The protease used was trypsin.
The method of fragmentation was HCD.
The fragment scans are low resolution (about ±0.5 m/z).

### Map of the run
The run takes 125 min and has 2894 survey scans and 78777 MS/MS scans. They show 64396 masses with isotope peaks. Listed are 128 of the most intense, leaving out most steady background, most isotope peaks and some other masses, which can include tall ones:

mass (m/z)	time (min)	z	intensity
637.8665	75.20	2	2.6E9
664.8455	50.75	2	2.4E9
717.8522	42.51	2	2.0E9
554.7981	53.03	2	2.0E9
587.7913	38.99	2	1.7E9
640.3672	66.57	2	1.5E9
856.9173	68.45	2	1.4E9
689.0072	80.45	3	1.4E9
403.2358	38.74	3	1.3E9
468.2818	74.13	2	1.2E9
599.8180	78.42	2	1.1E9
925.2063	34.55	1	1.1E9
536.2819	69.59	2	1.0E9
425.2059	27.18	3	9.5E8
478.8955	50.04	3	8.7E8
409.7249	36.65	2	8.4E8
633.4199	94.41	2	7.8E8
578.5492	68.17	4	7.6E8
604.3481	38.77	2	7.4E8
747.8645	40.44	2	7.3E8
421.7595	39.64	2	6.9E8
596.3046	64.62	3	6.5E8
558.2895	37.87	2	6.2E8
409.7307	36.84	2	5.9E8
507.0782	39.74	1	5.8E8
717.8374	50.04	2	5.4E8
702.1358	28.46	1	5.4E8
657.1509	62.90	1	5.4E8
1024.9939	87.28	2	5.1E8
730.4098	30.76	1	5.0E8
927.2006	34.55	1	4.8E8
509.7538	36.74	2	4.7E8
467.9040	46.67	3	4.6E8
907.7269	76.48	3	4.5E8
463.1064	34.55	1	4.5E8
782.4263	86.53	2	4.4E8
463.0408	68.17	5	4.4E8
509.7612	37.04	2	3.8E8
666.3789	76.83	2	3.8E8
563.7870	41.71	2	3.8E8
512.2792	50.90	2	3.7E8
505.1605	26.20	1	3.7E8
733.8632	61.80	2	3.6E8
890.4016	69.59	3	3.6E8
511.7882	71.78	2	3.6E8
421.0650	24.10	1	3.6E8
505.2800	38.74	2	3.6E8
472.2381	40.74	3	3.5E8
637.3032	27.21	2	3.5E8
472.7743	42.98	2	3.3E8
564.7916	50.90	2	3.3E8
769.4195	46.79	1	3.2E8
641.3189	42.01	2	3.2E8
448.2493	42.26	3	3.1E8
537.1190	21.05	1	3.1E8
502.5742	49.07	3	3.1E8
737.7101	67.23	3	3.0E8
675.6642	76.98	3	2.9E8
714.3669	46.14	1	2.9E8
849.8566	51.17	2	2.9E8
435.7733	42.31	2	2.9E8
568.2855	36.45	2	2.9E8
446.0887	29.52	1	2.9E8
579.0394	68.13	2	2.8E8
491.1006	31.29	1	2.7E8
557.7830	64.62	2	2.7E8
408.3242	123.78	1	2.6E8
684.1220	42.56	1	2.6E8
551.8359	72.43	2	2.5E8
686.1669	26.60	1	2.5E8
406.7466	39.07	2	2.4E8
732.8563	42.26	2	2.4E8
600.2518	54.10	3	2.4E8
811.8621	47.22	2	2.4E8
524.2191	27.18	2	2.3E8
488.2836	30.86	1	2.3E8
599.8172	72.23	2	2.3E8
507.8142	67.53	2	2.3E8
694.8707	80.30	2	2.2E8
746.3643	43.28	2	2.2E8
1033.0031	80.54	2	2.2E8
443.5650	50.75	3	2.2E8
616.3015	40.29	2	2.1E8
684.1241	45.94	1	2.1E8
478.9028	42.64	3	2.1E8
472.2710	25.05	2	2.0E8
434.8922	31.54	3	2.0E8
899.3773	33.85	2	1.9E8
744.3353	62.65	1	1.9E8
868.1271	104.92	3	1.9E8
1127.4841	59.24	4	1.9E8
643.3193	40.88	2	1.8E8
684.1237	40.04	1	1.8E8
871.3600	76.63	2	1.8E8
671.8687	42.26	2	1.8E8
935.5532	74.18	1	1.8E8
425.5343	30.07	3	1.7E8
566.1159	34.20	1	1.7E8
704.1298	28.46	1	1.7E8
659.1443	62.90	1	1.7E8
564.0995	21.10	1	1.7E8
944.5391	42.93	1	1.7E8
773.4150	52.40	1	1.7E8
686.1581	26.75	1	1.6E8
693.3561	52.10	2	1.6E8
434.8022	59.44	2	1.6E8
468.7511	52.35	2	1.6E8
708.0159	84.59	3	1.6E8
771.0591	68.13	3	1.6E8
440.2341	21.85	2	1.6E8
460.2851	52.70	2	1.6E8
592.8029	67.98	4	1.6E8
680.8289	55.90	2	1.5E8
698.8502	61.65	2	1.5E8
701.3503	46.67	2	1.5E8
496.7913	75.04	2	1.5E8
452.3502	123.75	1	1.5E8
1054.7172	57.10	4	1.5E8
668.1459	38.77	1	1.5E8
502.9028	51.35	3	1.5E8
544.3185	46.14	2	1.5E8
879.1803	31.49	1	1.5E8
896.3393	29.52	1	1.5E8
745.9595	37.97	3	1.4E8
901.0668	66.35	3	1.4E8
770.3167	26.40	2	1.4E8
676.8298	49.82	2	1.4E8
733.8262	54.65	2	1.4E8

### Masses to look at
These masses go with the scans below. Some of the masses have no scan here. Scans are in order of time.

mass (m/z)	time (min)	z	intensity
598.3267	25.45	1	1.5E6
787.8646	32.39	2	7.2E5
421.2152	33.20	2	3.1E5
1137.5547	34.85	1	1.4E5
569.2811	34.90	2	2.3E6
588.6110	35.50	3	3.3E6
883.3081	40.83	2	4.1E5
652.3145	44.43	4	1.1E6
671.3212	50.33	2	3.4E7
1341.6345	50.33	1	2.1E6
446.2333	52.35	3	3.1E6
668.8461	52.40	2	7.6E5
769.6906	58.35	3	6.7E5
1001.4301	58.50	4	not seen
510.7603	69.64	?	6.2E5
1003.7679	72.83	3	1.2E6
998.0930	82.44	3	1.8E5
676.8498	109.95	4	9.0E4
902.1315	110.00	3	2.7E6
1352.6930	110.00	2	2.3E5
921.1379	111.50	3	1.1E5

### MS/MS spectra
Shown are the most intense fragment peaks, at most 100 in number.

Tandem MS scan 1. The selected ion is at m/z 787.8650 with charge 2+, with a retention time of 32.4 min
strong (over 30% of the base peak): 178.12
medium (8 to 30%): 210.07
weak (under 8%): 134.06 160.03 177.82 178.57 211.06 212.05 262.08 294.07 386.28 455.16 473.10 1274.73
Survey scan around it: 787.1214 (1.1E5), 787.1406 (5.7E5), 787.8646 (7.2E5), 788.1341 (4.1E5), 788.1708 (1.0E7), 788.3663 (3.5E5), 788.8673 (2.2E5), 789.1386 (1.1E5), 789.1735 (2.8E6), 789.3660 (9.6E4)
First choice: SVNPGSTC[+57.0215]IGTDPNR
How sure: low, 60%
Other candidates: none close
Peak identities: {"y3": 386.28}

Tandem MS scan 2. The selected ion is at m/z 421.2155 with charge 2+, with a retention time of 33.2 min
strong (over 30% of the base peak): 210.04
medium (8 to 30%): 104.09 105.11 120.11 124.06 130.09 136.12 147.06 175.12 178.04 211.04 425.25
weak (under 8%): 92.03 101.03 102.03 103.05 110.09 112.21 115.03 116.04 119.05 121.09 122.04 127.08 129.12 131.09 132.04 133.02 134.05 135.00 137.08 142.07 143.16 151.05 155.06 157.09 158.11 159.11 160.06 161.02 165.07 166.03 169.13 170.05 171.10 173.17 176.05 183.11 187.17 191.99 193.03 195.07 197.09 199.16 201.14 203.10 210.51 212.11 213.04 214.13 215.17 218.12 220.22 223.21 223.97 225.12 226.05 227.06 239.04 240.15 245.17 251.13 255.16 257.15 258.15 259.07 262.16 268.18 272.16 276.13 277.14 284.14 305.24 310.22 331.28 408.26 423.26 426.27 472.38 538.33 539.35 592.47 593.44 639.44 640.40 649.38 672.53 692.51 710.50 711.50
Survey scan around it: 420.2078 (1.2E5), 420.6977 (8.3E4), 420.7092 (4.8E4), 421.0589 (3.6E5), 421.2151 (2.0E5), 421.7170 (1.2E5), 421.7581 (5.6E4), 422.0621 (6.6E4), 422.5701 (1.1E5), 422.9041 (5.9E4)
First choice: MATLYSR
How sure: fairly high, 90%
Other candidates: none close
Peak identities: {"y1 or a2": 175.12, "Y immonium": 136.12, "y3": 425.25, "y6": 710.50, "y3-NH3": 408.26, "b2": 203.10, "y4": 538.33, "y6 iso1": 711.50, "y2": 262.16, "y4 iso1": 539.35, "y3 iso1": 426.27}

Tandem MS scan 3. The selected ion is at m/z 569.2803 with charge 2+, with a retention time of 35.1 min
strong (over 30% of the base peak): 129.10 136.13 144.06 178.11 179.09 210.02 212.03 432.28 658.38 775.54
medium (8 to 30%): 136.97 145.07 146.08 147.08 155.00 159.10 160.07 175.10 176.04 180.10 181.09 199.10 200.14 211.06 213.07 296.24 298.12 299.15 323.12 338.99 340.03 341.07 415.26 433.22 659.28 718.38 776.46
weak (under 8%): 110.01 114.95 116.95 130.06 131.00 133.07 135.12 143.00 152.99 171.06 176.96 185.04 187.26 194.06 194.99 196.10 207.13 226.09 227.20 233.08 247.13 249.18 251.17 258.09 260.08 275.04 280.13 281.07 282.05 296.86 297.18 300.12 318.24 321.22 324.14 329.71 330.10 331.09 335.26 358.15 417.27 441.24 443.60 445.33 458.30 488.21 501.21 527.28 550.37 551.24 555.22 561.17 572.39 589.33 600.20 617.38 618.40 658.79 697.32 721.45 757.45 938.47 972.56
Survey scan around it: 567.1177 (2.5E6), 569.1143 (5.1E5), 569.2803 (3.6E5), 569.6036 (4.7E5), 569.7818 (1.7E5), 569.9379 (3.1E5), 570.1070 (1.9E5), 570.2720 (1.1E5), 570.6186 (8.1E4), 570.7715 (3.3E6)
First choice: AGAYGTEALER
How sure: high, 99%
Other candidates: none close
Peak identities: {"Y immonium": 136.13, "b2": 129.10, "y7": 775.54, "y1": 175.10, "y7 iso1": 776.46, "y6": 718.38, "y5": 617.38, "y7-H2O": 757.45, "y8": 938.47, "y4": 488.21, "a4": 335.26, "b8": 721.45, "y3": 417.27}

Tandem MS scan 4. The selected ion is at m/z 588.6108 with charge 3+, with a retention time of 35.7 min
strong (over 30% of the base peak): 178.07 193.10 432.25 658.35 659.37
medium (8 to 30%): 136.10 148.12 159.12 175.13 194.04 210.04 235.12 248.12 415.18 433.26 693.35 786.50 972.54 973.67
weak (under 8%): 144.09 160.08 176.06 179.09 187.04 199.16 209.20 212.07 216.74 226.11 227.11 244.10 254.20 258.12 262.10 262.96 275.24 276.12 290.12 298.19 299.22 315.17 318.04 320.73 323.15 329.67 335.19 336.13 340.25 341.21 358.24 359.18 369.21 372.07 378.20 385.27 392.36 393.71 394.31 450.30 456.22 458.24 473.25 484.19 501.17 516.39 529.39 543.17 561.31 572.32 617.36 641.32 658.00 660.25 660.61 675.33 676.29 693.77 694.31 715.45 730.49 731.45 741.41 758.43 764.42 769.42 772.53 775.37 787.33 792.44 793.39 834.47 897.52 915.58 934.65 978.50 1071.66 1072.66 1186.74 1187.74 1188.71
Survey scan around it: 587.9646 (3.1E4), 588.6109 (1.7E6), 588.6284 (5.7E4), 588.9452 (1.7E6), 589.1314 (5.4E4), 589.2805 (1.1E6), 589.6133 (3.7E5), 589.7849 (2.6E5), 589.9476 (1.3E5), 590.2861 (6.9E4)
First choice: no peptide assigned

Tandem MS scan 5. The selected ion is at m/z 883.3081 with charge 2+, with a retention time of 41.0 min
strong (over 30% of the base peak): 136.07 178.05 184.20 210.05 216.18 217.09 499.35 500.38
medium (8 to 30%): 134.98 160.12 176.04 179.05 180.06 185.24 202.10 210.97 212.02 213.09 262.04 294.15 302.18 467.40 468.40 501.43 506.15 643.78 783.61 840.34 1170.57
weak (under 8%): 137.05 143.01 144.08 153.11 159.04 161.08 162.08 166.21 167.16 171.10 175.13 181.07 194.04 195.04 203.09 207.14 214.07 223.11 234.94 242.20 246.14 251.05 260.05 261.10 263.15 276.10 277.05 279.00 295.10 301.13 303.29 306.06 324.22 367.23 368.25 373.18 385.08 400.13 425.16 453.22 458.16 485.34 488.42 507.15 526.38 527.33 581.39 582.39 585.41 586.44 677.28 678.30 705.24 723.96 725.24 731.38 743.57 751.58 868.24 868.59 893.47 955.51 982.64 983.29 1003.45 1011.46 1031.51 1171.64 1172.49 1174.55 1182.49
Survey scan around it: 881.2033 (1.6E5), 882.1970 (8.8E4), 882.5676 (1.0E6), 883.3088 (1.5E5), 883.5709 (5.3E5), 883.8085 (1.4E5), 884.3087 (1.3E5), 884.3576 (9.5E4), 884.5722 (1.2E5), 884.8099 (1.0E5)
First choice: unassigned

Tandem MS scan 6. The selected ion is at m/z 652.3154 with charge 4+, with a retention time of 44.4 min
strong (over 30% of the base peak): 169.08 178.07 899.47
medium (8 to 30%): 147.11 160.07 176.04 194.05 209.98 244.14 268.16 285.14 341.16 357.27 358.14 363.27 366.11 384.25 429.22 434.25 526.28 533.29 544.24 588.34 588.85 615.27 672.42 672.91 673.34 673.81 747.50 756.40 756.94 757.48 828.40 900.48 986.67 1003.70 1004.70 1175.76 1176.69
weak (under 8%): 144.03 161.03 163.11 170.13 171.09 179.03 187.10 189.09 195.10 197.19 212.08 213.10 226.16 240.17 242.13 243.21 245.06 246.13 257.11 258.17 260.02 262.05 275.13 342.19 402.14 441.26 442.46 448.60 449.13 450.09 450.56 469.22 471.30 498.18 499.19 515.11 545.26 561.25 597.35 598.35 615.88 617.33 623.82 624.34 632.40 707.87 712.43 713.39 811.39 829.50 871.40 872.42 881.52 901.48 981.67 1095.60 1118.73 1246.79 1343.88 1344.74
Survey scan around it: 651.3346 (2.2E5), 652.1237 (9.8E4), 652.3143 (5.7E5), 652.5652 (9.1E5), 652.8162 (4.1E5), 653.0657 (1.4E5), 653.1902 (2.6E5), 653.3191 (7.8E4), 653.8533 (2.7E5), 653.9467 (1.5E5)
First choice: FHPDTDDAPVPAPAGDQKDVVASEK
How sure: high, 99%
Other candidates: none close
Peak identities: {"b8": 899.47, "b7": 828.40, "b8 iso1": 900.48, "b2": 285.14, "y9": 1003.70, "b6²⁺": 357.27, "y3": 363.27, "y4": 434.25, "y7": 747.50, "y9 iso1": 1004.70, "y15²⁺": 756.40, "y11": 1175.76, "y1": 147.11, "y5": 533.29, "y9-NH3": 986.67, "y10": 1118.73, "a8": 871.40, "b7 iso1": 829.50, "b10": 1095.60, "y12": 1246.79, "y13": 1343.88}

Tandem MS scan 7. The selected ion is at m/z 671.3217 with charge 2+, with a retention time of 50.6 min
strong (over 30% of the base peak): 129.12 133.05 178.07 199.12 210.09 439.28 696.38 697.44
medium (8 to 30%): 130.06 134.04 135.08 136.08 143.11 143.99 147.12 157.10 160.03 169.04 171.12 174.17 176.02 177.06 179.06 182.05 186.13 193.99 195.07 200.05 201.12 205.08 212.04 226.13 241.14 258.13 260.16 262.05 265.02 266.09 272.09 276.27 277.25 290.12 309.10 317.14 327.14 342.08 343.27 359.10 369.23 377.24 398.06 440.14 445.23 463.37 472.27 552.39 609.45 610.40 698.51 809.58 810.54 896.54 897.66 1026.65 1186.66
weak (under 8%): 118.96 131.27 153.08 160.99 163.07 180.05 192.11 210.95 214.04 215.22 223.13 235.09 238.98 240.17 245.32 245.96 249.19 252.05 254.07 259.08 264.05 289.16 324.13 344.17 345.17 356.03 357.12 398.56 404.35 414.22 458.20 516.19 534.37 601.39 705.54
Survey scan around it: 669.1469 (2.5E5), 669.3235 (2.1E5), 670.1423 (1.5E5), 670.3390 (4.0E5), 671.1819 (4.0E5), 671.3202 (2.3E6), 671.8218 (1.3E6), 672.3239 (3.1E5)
First choice: GVC[+57.0215]ESISGIYEK
How sure: high, 99%
Other candidates: none close
Peak identities: {"a2": 129.12, "y6": 696.38, "y3": 439.28, "y1": 147.12, "y2-H2O": 258.13, "b2": 157.10, "Y immonium": 136.08, "y5": 609.45, "y8": 896.54, "b3": 317.14, "y2": 276.27, "y4": 552.39, "y3 iso1": 440.14, "y7": 809.58, "a3": 289.16, "y4-H2O": 534.37, "b5-NH3": 516.19}

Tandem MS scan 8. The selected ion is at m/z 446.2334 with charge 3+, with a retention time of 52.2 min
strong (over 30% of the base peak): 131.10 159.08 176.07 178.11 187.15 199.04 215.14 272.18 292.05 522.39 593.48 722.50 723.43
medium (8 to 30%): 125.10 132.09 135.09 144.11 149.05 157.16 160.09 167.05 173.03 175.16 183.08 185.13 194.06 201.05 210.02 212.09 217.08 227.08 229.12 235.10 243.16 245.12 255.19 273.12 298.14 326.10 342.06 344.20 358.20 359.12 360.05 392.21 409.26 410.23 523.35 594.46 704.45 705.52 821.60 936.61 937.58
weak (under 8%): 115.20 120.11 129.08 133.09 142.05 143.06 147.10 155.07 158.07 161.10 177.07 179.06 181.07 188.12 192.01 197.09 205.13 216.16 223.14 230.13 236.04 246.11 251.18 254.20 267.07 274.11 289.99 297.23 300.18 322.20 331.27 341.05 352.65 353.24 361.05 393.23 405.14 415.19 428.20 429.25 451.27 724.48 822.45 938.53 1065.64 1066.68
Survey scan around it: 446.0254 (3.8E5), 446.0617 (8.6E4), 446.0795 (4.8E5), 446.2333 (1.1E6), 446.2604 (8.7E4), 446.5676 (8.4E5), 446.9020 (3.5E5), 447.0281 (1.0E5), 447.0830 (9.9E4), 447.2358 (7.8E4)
First choice: SALEDVEALHPR
How sure: high, 99%
Other candidates: none close
Peak identities: {"a2": 131.10, "y6": 722.50, "y5": 593.48, "y2 or b3": 272.18, "y4": 522.39, "b2": 159.08, "y6 iso1": 723.43, "y5 iso1": 594.46, "y1": 175.16, "y8": 936.61, "y2-NH3 or b3-NH3": 255.19, "y3": 409.26, "y1-H2O": 157.16, "y8 iso1": 937.58, "y6-H2O": 704.45, "y4 iso1": 523.35, "y7": 821.60, "y3-NH3": 392.21, "y3²⁺": 205.13, "y7 iso1": 822.45, "y5²⁺": 297.23}

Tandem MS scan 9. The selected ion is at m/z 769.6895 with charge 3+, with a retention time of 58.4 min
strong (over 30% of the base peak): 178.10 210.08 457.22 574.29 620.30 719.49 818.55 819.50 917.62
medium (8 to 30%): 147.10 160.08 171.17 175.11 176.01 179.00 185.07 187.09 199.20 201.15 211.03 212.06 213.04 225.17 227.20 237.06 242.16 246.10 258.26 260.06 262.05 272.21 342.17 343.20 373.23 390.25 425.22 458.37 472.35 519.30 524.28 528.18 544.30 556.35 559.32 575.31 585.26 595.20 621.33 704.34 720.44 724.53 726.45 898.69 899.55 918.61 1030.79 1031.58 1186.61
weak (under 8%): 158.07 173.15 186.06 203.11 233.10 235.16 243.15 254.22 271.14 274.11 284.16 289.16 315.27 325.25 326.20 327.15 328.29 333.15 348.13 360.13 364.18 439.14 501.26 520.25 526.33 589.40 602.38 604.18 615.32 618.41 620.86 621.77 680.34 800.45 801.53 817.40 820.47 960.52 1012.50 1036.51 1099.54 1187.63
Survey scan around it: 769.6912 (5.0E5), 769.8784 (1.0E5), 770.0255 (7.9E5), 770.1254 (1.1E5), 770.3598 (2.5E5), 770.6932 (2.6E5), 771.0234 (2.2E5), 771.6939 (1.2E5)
First choice: LQTC[+57.0215]APDEDSC[+57.0215]IVVVTETNR
How sure: high, 99%
Other candidates: none close
Peak identities: {"y7": 818.55, "y6": 719.49, "y8": 917.62, "y5": 620.30, "y7 iso1": 819.50, "b5": 574.29, "y8 iso1": 918.61, "b2": 242.16, "y6 iso1": 720.44, "y9": 1030.79, "y1": 175.11, "y4": 519.30, "y3": 390.25, "y3-NH3": 373.23, "b10²⁺": 559.32, "y8-H2O": 899.55, "b5-H2O": 556.35, "b5 iso1": 575.31, "b2-NH3": 225.17, "y2-NH3": 272.21, "y2": 289.16, "y4 iso1": 520.25, "y7-H2O": 800.45, "b10-H2O": 1099.54, "b3-H2O": 325.25, "y5-H2O": 602.38, "a3": 315.27, "y4-H2O": 501.26}

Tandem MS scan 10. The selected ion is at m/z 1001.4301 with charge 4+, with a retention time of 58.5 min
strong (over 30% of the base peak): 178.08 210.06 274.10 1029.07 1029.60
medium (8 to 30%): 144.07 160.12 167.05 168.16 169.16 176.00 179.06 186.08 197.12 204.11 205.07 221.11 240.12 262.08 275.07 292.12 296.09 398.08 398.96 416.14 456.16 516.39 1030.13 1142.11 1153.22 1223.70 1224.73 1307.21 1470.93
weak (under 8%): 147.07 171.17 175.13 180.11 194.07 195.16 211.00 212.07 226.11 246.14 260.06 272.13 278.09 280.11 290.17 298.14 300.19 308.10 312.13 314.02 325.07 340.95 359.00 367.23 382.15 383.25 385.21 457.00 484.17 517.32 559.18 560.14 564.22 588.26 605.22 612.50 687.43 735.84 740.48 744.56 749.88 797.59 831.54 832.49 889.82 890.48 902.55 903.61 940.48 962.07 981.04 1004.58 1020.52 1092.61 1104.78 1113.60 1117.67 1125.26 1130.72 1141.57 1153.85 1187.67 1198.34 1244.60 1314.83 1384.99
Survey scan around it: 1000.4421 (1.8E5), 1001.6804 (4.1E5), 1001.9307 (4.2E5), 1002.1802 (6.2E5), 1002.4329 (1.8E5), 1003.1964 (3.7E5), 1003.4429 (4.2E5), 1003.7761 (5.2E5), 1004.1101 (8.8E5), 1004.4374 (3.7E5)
First choice: ASVC[+57.0215]TPC[+57.0215]HTSC[+57.0215]ATC[+57.0215]QGPAPTDC[+57.0215]LSC[+57.0215]PSHASLDLVER
How sure: fairly high, 90%
Other candidates: none close
Peak identities: {"b4²⁺": 210.06, "y18²⁺": 1029.07, "y11": 1223.70, "y7²⁺": 416.14, "y11 iso1": 1224.73, "y4": 516.39, "b3-H2O": 240.12, "y13": 1470.93, "y1": 175.13, "y7": 831.54, "y8": 902.55, "y6": 744.56, "y3-H2O": 385.21, "y21²⁺": 1141.57}

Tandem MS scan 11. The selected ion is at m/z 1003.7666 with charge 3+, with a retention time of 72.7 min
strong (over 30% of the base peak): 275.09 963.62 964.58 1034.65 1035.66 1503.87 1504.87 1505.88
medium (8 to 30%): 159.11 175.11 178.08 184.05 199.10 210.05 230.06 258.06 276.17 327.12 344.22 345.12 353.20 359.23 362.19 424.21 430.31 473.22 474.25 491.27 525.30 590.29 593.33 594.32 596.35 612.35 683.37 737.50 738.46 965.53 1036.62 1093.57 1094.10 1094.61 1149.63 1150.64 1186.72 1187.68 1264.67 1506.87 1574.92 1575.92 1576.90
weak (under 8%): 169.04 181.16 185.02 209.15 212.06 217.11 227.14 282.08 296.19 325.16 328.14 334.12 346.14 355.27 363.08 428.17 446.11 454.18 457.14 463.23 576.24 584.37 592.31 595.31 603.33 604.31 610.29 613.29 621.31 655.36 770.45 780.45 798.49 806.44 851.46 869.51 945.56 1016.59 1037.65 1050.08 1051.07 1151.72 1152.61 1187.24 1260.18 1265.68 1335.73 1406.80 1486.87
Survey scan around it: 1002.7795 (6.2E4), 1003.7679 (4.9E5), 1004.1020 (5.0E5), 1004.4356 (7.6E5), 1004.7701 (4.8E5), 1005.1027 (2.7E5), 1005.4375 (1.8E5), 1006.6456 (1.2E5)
First choice: C[+57.0215]NSEFWSATAGSHAPAADDAPEFC[+57.0215]AALR
How sure: high, 99%
Other candidates: none close
Peak identities: {"y14": 1503.87, "y14 iso1": 1504.87, "y9": 1034.65, "y8": 963.62, "y9 iso1": 1035.66, "y8 iso1": 964.58, "b2": 275.09, "y10": 1149.63, "y15": 1574.92, "y15 iso1": 1575.92, "b3": 362.19, "y6": 737.50, "y1": 175.11, "b4-NH3": 474.25, "y10 iso1": 1150.64, "b3-NH3": 345.12, "b3-H2O": 344.22, "b4-H2O": 473.22, "y22²⁺": 1093.57, "W immonium": 159.11, "y23²⁺": 1186.72, "y11": 1264.67, "b4": 491.27, "y3": 359.23, "y5": 590.29, "y4": 430.31, "y6 iso1": 738.46, "y12": 1335.73, "y8-H2O": 945.56, "b5-NH3": 621.31, "y21²⁺": 1050.08, "y9-H2O": 1016.59, "y13": 1406.80, "b3 iso1": 363.08, "y11 iso1": 1265.68, "b6-H2O": 806.44, "y24²⁺": 1260.18}

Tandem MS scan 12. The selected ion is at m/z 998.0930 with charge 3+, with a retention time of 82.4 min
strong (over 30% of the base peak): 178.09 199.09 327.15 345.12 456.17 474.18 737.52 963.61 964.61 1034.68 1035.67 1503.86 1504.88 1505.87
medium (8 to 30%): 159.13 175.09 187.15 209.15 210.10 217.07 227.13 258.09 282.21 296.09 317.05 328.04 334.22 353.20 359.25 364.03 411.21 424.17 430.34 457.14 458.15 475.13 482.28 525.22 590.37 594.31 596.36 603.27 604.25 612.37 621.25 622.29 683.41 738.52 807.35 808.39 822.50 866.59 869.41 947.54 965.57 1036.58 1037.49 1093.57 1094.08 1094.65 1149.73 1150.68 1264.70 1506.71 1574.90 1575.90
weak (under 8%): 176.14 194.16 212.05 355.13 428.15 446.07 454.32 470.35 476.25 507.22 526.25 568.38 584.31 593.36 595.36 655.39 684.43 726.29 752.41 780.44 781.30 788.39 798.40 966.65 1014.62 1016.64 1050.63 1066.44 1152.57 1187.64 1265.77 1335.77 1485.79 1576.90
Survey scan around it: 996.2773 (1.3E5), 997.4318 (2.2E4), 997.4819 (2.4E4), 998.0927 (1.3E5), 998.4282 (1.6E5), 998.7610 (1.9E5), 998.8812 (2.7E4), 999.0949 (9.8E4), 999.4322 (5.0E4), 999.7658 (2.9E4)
Against scan 11, the neutral mass is about 17.02 Da lighter. The peaks in common include scan 11's y8, y9, y10, y11, y12, y14, y15 and y22²⁺. Shifted by that mass: scan 11's b2 to 258.09, b3 to 345.12, b4 to 474.18.
First choice: C[+57.0215]N[-17.0265]SEFWSATAGSHAPAADDAPEFC[+57.0215]AALR
How sure: medium, 75%
Other candidates: none close
Peak identities: {"y8": 963.61, "y14": 1503.86, "y14 iso1": 1504.88, "b4-H2O": 456.17, "y9": 1034.68, "y8 iso1": 964.61, "b4": 474.18, "y9 iso1": 1035.67, "b3-H2O": 327.15, "y6": 737.52, "b3": 345.12, "y15": 1574.90, "b6": 807.35, "y15 iso1": 1575.90, "W immonium": 159.13, "b5": 621.25, "y10": 1149.73, "y1": 175.09, "y22²⁺": 1093.57, "y10 iso1": 1150.68, "y11": 1264.70, "b6 iso1": 808.39, "b2": 258.09, "y5": 590.37, "b4 iso1": 475.13, "y4": 430.34, "y5²⁺": 296.09, "y6 iso1": 738.52, "y8²⁺": 482.28, "b5-NH3": 604.25, "b5-H2O": 603.27, "y3": 359.25, "b8-H2O": 947.54, "b5 iso1": 622.29, "y7": 866.59, "y14²⁺": 752.41, "y11 iso1": 1265.77, "y14-H2O": 1485.79, "y9-H2O": 1016.64, "b9": 1066.44, "y12": 1335.77, "a5": 593.36, "y20²⁺": 1014.62}

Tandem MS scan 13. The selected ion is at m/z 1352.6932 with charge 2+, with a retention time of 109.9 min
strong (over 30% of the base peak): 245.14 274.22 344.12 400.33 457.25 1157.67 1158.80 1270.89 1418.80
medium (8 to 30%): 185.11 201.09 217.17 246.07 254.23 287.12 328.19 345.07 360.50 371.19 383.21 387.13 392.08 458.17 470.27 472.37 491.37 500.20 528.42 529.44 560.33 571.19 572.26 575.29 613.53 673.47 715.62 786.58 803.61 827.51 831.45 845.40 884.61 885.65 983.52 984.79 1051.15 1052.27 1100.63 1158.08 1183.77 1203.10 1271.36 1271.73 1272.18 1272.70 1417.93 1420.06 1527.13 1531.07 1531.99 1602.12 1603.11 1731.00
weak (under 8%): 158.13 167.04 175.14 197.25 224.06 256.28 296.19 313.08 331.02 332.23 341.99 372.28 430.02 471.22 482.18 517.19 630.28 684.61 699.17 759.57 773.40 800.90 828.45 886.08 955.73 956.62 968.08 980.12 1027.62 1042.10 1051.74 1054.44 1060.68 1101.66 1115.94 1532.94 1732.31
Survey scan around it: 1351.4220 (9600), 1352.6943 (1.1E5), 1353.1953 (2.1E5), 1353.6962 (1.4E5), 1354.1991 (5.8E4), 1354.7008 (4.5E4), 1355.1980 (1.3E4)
First choice: DEVLFPSWEALFLGSEGWLKPGAR
How sure: high, 99%
Other candidates: none close
Peak identities: {"b2": 245.14, "b3": 344.12, "y4": 400.33, "y11": 1157.67, "b4": 457.25, "y12": 1270.89, "y13": 1417.93, "y19²⁺": 1051.15, "y10": 1100.63, "y15": 1602.12, "y14": 1531.07, "y4-NH3": 383.21, "y16": 1731.00, "b4 iso1": 458.17, "y5": 528.42, "y7": 827.51, "a2": 217.17, "y8": 884.61, "a6": 673.47, "y1": 175.14, "y1-NH3": 158.13, "b8-H2O": 956.62, "y7 iso1": 828.45, "y19-H2O²⁺": 1042.10, "y10 iso1": 1101.66}

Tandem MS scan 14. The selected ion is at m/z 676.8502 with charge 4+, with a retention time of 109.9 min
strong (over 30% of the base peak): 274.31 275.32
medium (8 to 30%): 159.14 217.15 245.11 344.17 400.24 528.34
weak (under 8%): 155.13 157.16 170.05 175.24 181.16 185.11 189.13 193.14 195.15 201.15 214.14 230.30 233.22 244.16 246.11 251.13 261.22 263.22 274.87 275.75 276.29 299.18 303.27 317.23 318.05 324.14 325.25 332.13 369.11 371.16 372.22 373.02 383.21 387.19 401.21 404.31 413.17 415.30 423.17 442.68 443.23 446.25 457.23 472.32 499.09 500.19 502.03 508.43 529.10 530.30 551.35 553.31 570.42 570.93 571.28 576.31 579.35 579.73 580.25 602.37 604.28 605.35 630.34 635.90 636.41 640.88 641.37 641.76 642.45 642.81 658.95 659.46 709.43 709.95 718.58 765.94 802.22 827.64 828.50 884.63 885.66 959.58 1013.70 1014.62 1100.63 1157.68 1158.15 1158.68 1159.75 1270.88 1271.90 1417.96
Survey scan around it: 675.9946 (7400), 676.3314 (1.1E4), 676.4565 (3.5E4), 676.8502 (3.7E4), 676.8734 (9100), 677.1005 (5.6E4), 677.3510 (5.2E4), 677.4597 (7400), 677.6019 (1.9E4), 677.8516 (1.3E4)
The same neutral mass as scan 13, in a different charge state and at about the same time. Shared peaks include scan 13's b3, b4, y1, y4, y5, y7, y8 and y11.
First choice: DEVLFPSWEALFLGSEGWLKPGAR
How sure: high, 99%
Other candidates: none close
Peak identities: {"y4": 400.24, "b2": 245.11, "y5": 528.34, "a2": 217.15, "b3": 344.17, "W immonium": 159.14, "y11²⁺": 579.35, "y11": 1157.68, "y7": 827.64, "y8": 884.63, "y4 iso1": 401.21, "y12²⁺": 635.90, "b4": 457.23, "y1-H2O": 157.16, "y6": 641.37, "y1": 175.24, "y7 iso1": 828.50, "y8 iso1": 885.66}

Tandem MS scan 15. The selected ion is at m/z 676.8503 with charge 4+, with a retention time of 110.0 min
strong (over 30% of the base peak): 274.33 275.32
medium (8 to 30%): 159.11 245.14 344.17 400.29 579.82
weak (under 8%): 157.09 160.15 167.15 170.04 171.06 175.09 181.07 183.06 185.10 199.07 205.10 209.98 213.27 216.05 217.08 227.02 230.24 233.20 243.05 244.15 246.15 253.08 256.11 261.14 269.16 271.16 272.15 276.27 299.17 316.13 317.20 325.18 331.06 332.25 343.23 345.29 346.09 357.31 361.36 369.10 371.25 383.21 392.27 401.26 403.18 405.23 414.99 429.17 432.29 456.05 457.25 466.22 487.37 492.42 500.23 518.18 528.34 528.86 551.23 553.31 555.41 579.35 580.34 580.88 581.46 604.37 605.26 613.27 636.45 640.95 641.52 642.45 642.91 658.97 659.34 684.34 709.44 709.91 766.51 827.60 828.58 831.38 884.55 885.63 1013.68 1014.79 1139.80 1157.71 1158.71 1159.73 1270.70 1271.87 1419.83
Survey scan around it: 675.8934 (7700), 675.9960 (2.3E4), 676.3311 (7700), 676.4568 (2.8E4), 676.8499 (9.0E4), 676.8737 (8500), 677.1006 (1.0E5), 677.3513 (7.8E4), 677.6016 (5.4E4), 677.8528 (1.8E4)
Same neutral mass as scan 13, in a different charge state and at about the same time. The peaks in common include that scan's b2, b3, b4, y1, y4, y5, y8 and y11.
First choice: DEVLFPSWEALFLGSEGWLKPGAR
How sure: high, 99%
Other candidates: none close
Peak identities: {"y4": 400.29, "b2": 245.14, "b3": 344.17, "W immonium": 159.11, "y11²⁺": 579.35, "a2": 217.08, "y11": 1157.71, "y5": 528.34, "y6": 641.52, "y11 iso1": 1158.71, "y1-H2O": 157.09, "y4 iso1": 401.26, "y1": 175.09, "b5": 604.37, "b4": 457.25, "y8": 884.55, "y4-NH3": 383.21, "y6 iso1": 642.45, "y8 iso1": 885.63, "b5 iso1": 605.26}

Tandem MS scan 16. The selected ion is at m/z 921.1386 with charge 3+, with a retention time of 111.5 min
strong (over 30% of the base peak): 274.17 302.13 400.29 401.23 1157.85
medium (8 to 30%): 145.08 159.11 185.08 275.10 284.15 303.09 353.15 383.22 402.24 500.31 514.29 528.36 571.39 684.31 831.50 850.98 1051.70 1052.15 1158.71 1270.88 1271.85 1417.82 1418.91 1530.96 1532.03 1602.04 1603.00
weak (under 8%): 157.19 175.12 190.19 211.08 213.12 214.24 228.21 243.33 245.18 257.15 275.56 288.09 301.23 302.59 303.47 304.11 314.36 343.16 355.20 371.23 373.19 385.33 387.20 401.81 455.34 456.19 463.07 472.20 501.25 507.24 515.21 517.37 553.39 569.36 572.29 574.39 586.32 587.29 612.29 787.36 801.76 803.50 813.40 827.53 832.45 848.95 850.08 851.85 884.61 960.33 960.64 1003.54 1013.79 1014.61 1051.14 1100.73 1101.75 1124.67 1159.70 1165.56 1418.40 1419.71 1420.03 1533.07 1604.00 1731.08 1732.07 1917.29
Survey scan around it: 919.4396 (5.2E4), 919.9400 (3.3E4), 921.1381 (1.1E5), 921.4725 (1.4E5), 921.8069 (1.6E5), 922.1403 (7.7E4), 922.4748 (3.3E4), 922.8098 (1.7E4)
First choice: [+57.0215]-DEVLFPSWEALFLGSEGWLKPGAR
How sure: low, 45%
Other candidates: DE[+57.0215]VLFPSWEALFLGSEGWLKPGAR (very low, 15%); D[+57.0215]EVLFPSWEALFLGSEGWLKPGAR (very low, 10%)
The fragments leave the site open.
Peak identities, taking the likeliest candidate: {"b2": 302.13, "b3": 401.23, "a2": 274.17, "y11": 1157.85, "y4": 400.29, "y11 iso1": 1158.71, "y14 iso1": 1532.03, "y12": 1270.88, "y13": 1417.82, "y14": 1530.96, "y15": 1602.04, "y12 iso1": 1271.85, "b4": 514.29, "W immonium": 159.11, "b2-H2O": 284.15, "y15 iso1": 1603.00, "y5": 528.36, "a1": 145.08, "b18-H2O²⁺": 1052.15, "b3-H2O or y4-NH3": 383.22, "b14²⁺": 831.50, "y19²⁺": 1051.14, "y10": 1100.73, "y8": 884.61, "a3": 373.19, "y1": 175.12, "y7": 827.53, "y1-H2O": 157.19, "b4 iso1": 515.21, "y16 iso1": 1732.07, "y20²⁺": 1124.67, "a8": 1003.54, "y2-H2O": 228.21, "y16": 1731.08}

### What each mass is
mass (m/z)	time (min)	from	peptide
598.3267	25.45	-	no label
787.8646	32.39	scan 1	SVNPGSTC[+57.0215]IGTDPNR (uncertain)
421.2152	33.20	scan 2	MATLYSR
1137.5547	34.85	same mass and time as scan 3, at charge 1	AGAYGTEALER
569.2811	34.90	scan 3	AGAYGTEALER
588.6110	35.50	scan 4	no label
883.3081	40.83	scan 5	no label
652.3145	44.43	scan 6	FHPDTDDAPVPAPAGDQKDVVASEK
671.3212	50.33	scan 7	GVC[+57.0215]ESISGIYEK
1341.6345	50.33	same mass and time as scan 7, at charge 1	GVC[+57.0215]ESISGIYEK
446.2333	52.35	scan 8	SALEDVEALHPR
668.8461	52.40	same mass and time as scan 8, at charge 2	SALEDVEALHPR
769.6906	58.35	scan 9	LQTC[+57.0215]APDEDSC[+57.0215]IVVVTETNR
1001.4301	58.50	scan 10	ASVC[+57.0215]TPC[+57.0215]HTSC[+57.0215]ATC[+57.0215]QGPAPTDC[+57.0215]LSC[+57.0215]PSHASLDLVER
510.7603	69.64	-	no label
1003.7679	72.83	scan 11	C[+57.0215]NSEFWSATAGSHAPAADDAPEFC[+57.0215]AALR
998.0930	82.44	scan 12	C[+57.0215]N[-17.0265]SEFWSATAGSHAPAADDAPEFC[+57.0215]AALR (uncertain)
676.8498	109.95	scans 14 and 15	DEVLFPSWEALFLGSEGWLKPGAR
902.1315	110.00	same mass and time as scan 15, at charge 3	DEVLFPSWEALFLGSEGWLKPGAR
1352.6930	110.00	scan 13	DEVLFPSWEALFLGSEGWLKPGAR
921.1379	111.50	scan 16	[+57.0215]-DEVLFPSWEALFLGSEGWLKPGAR (only a guess)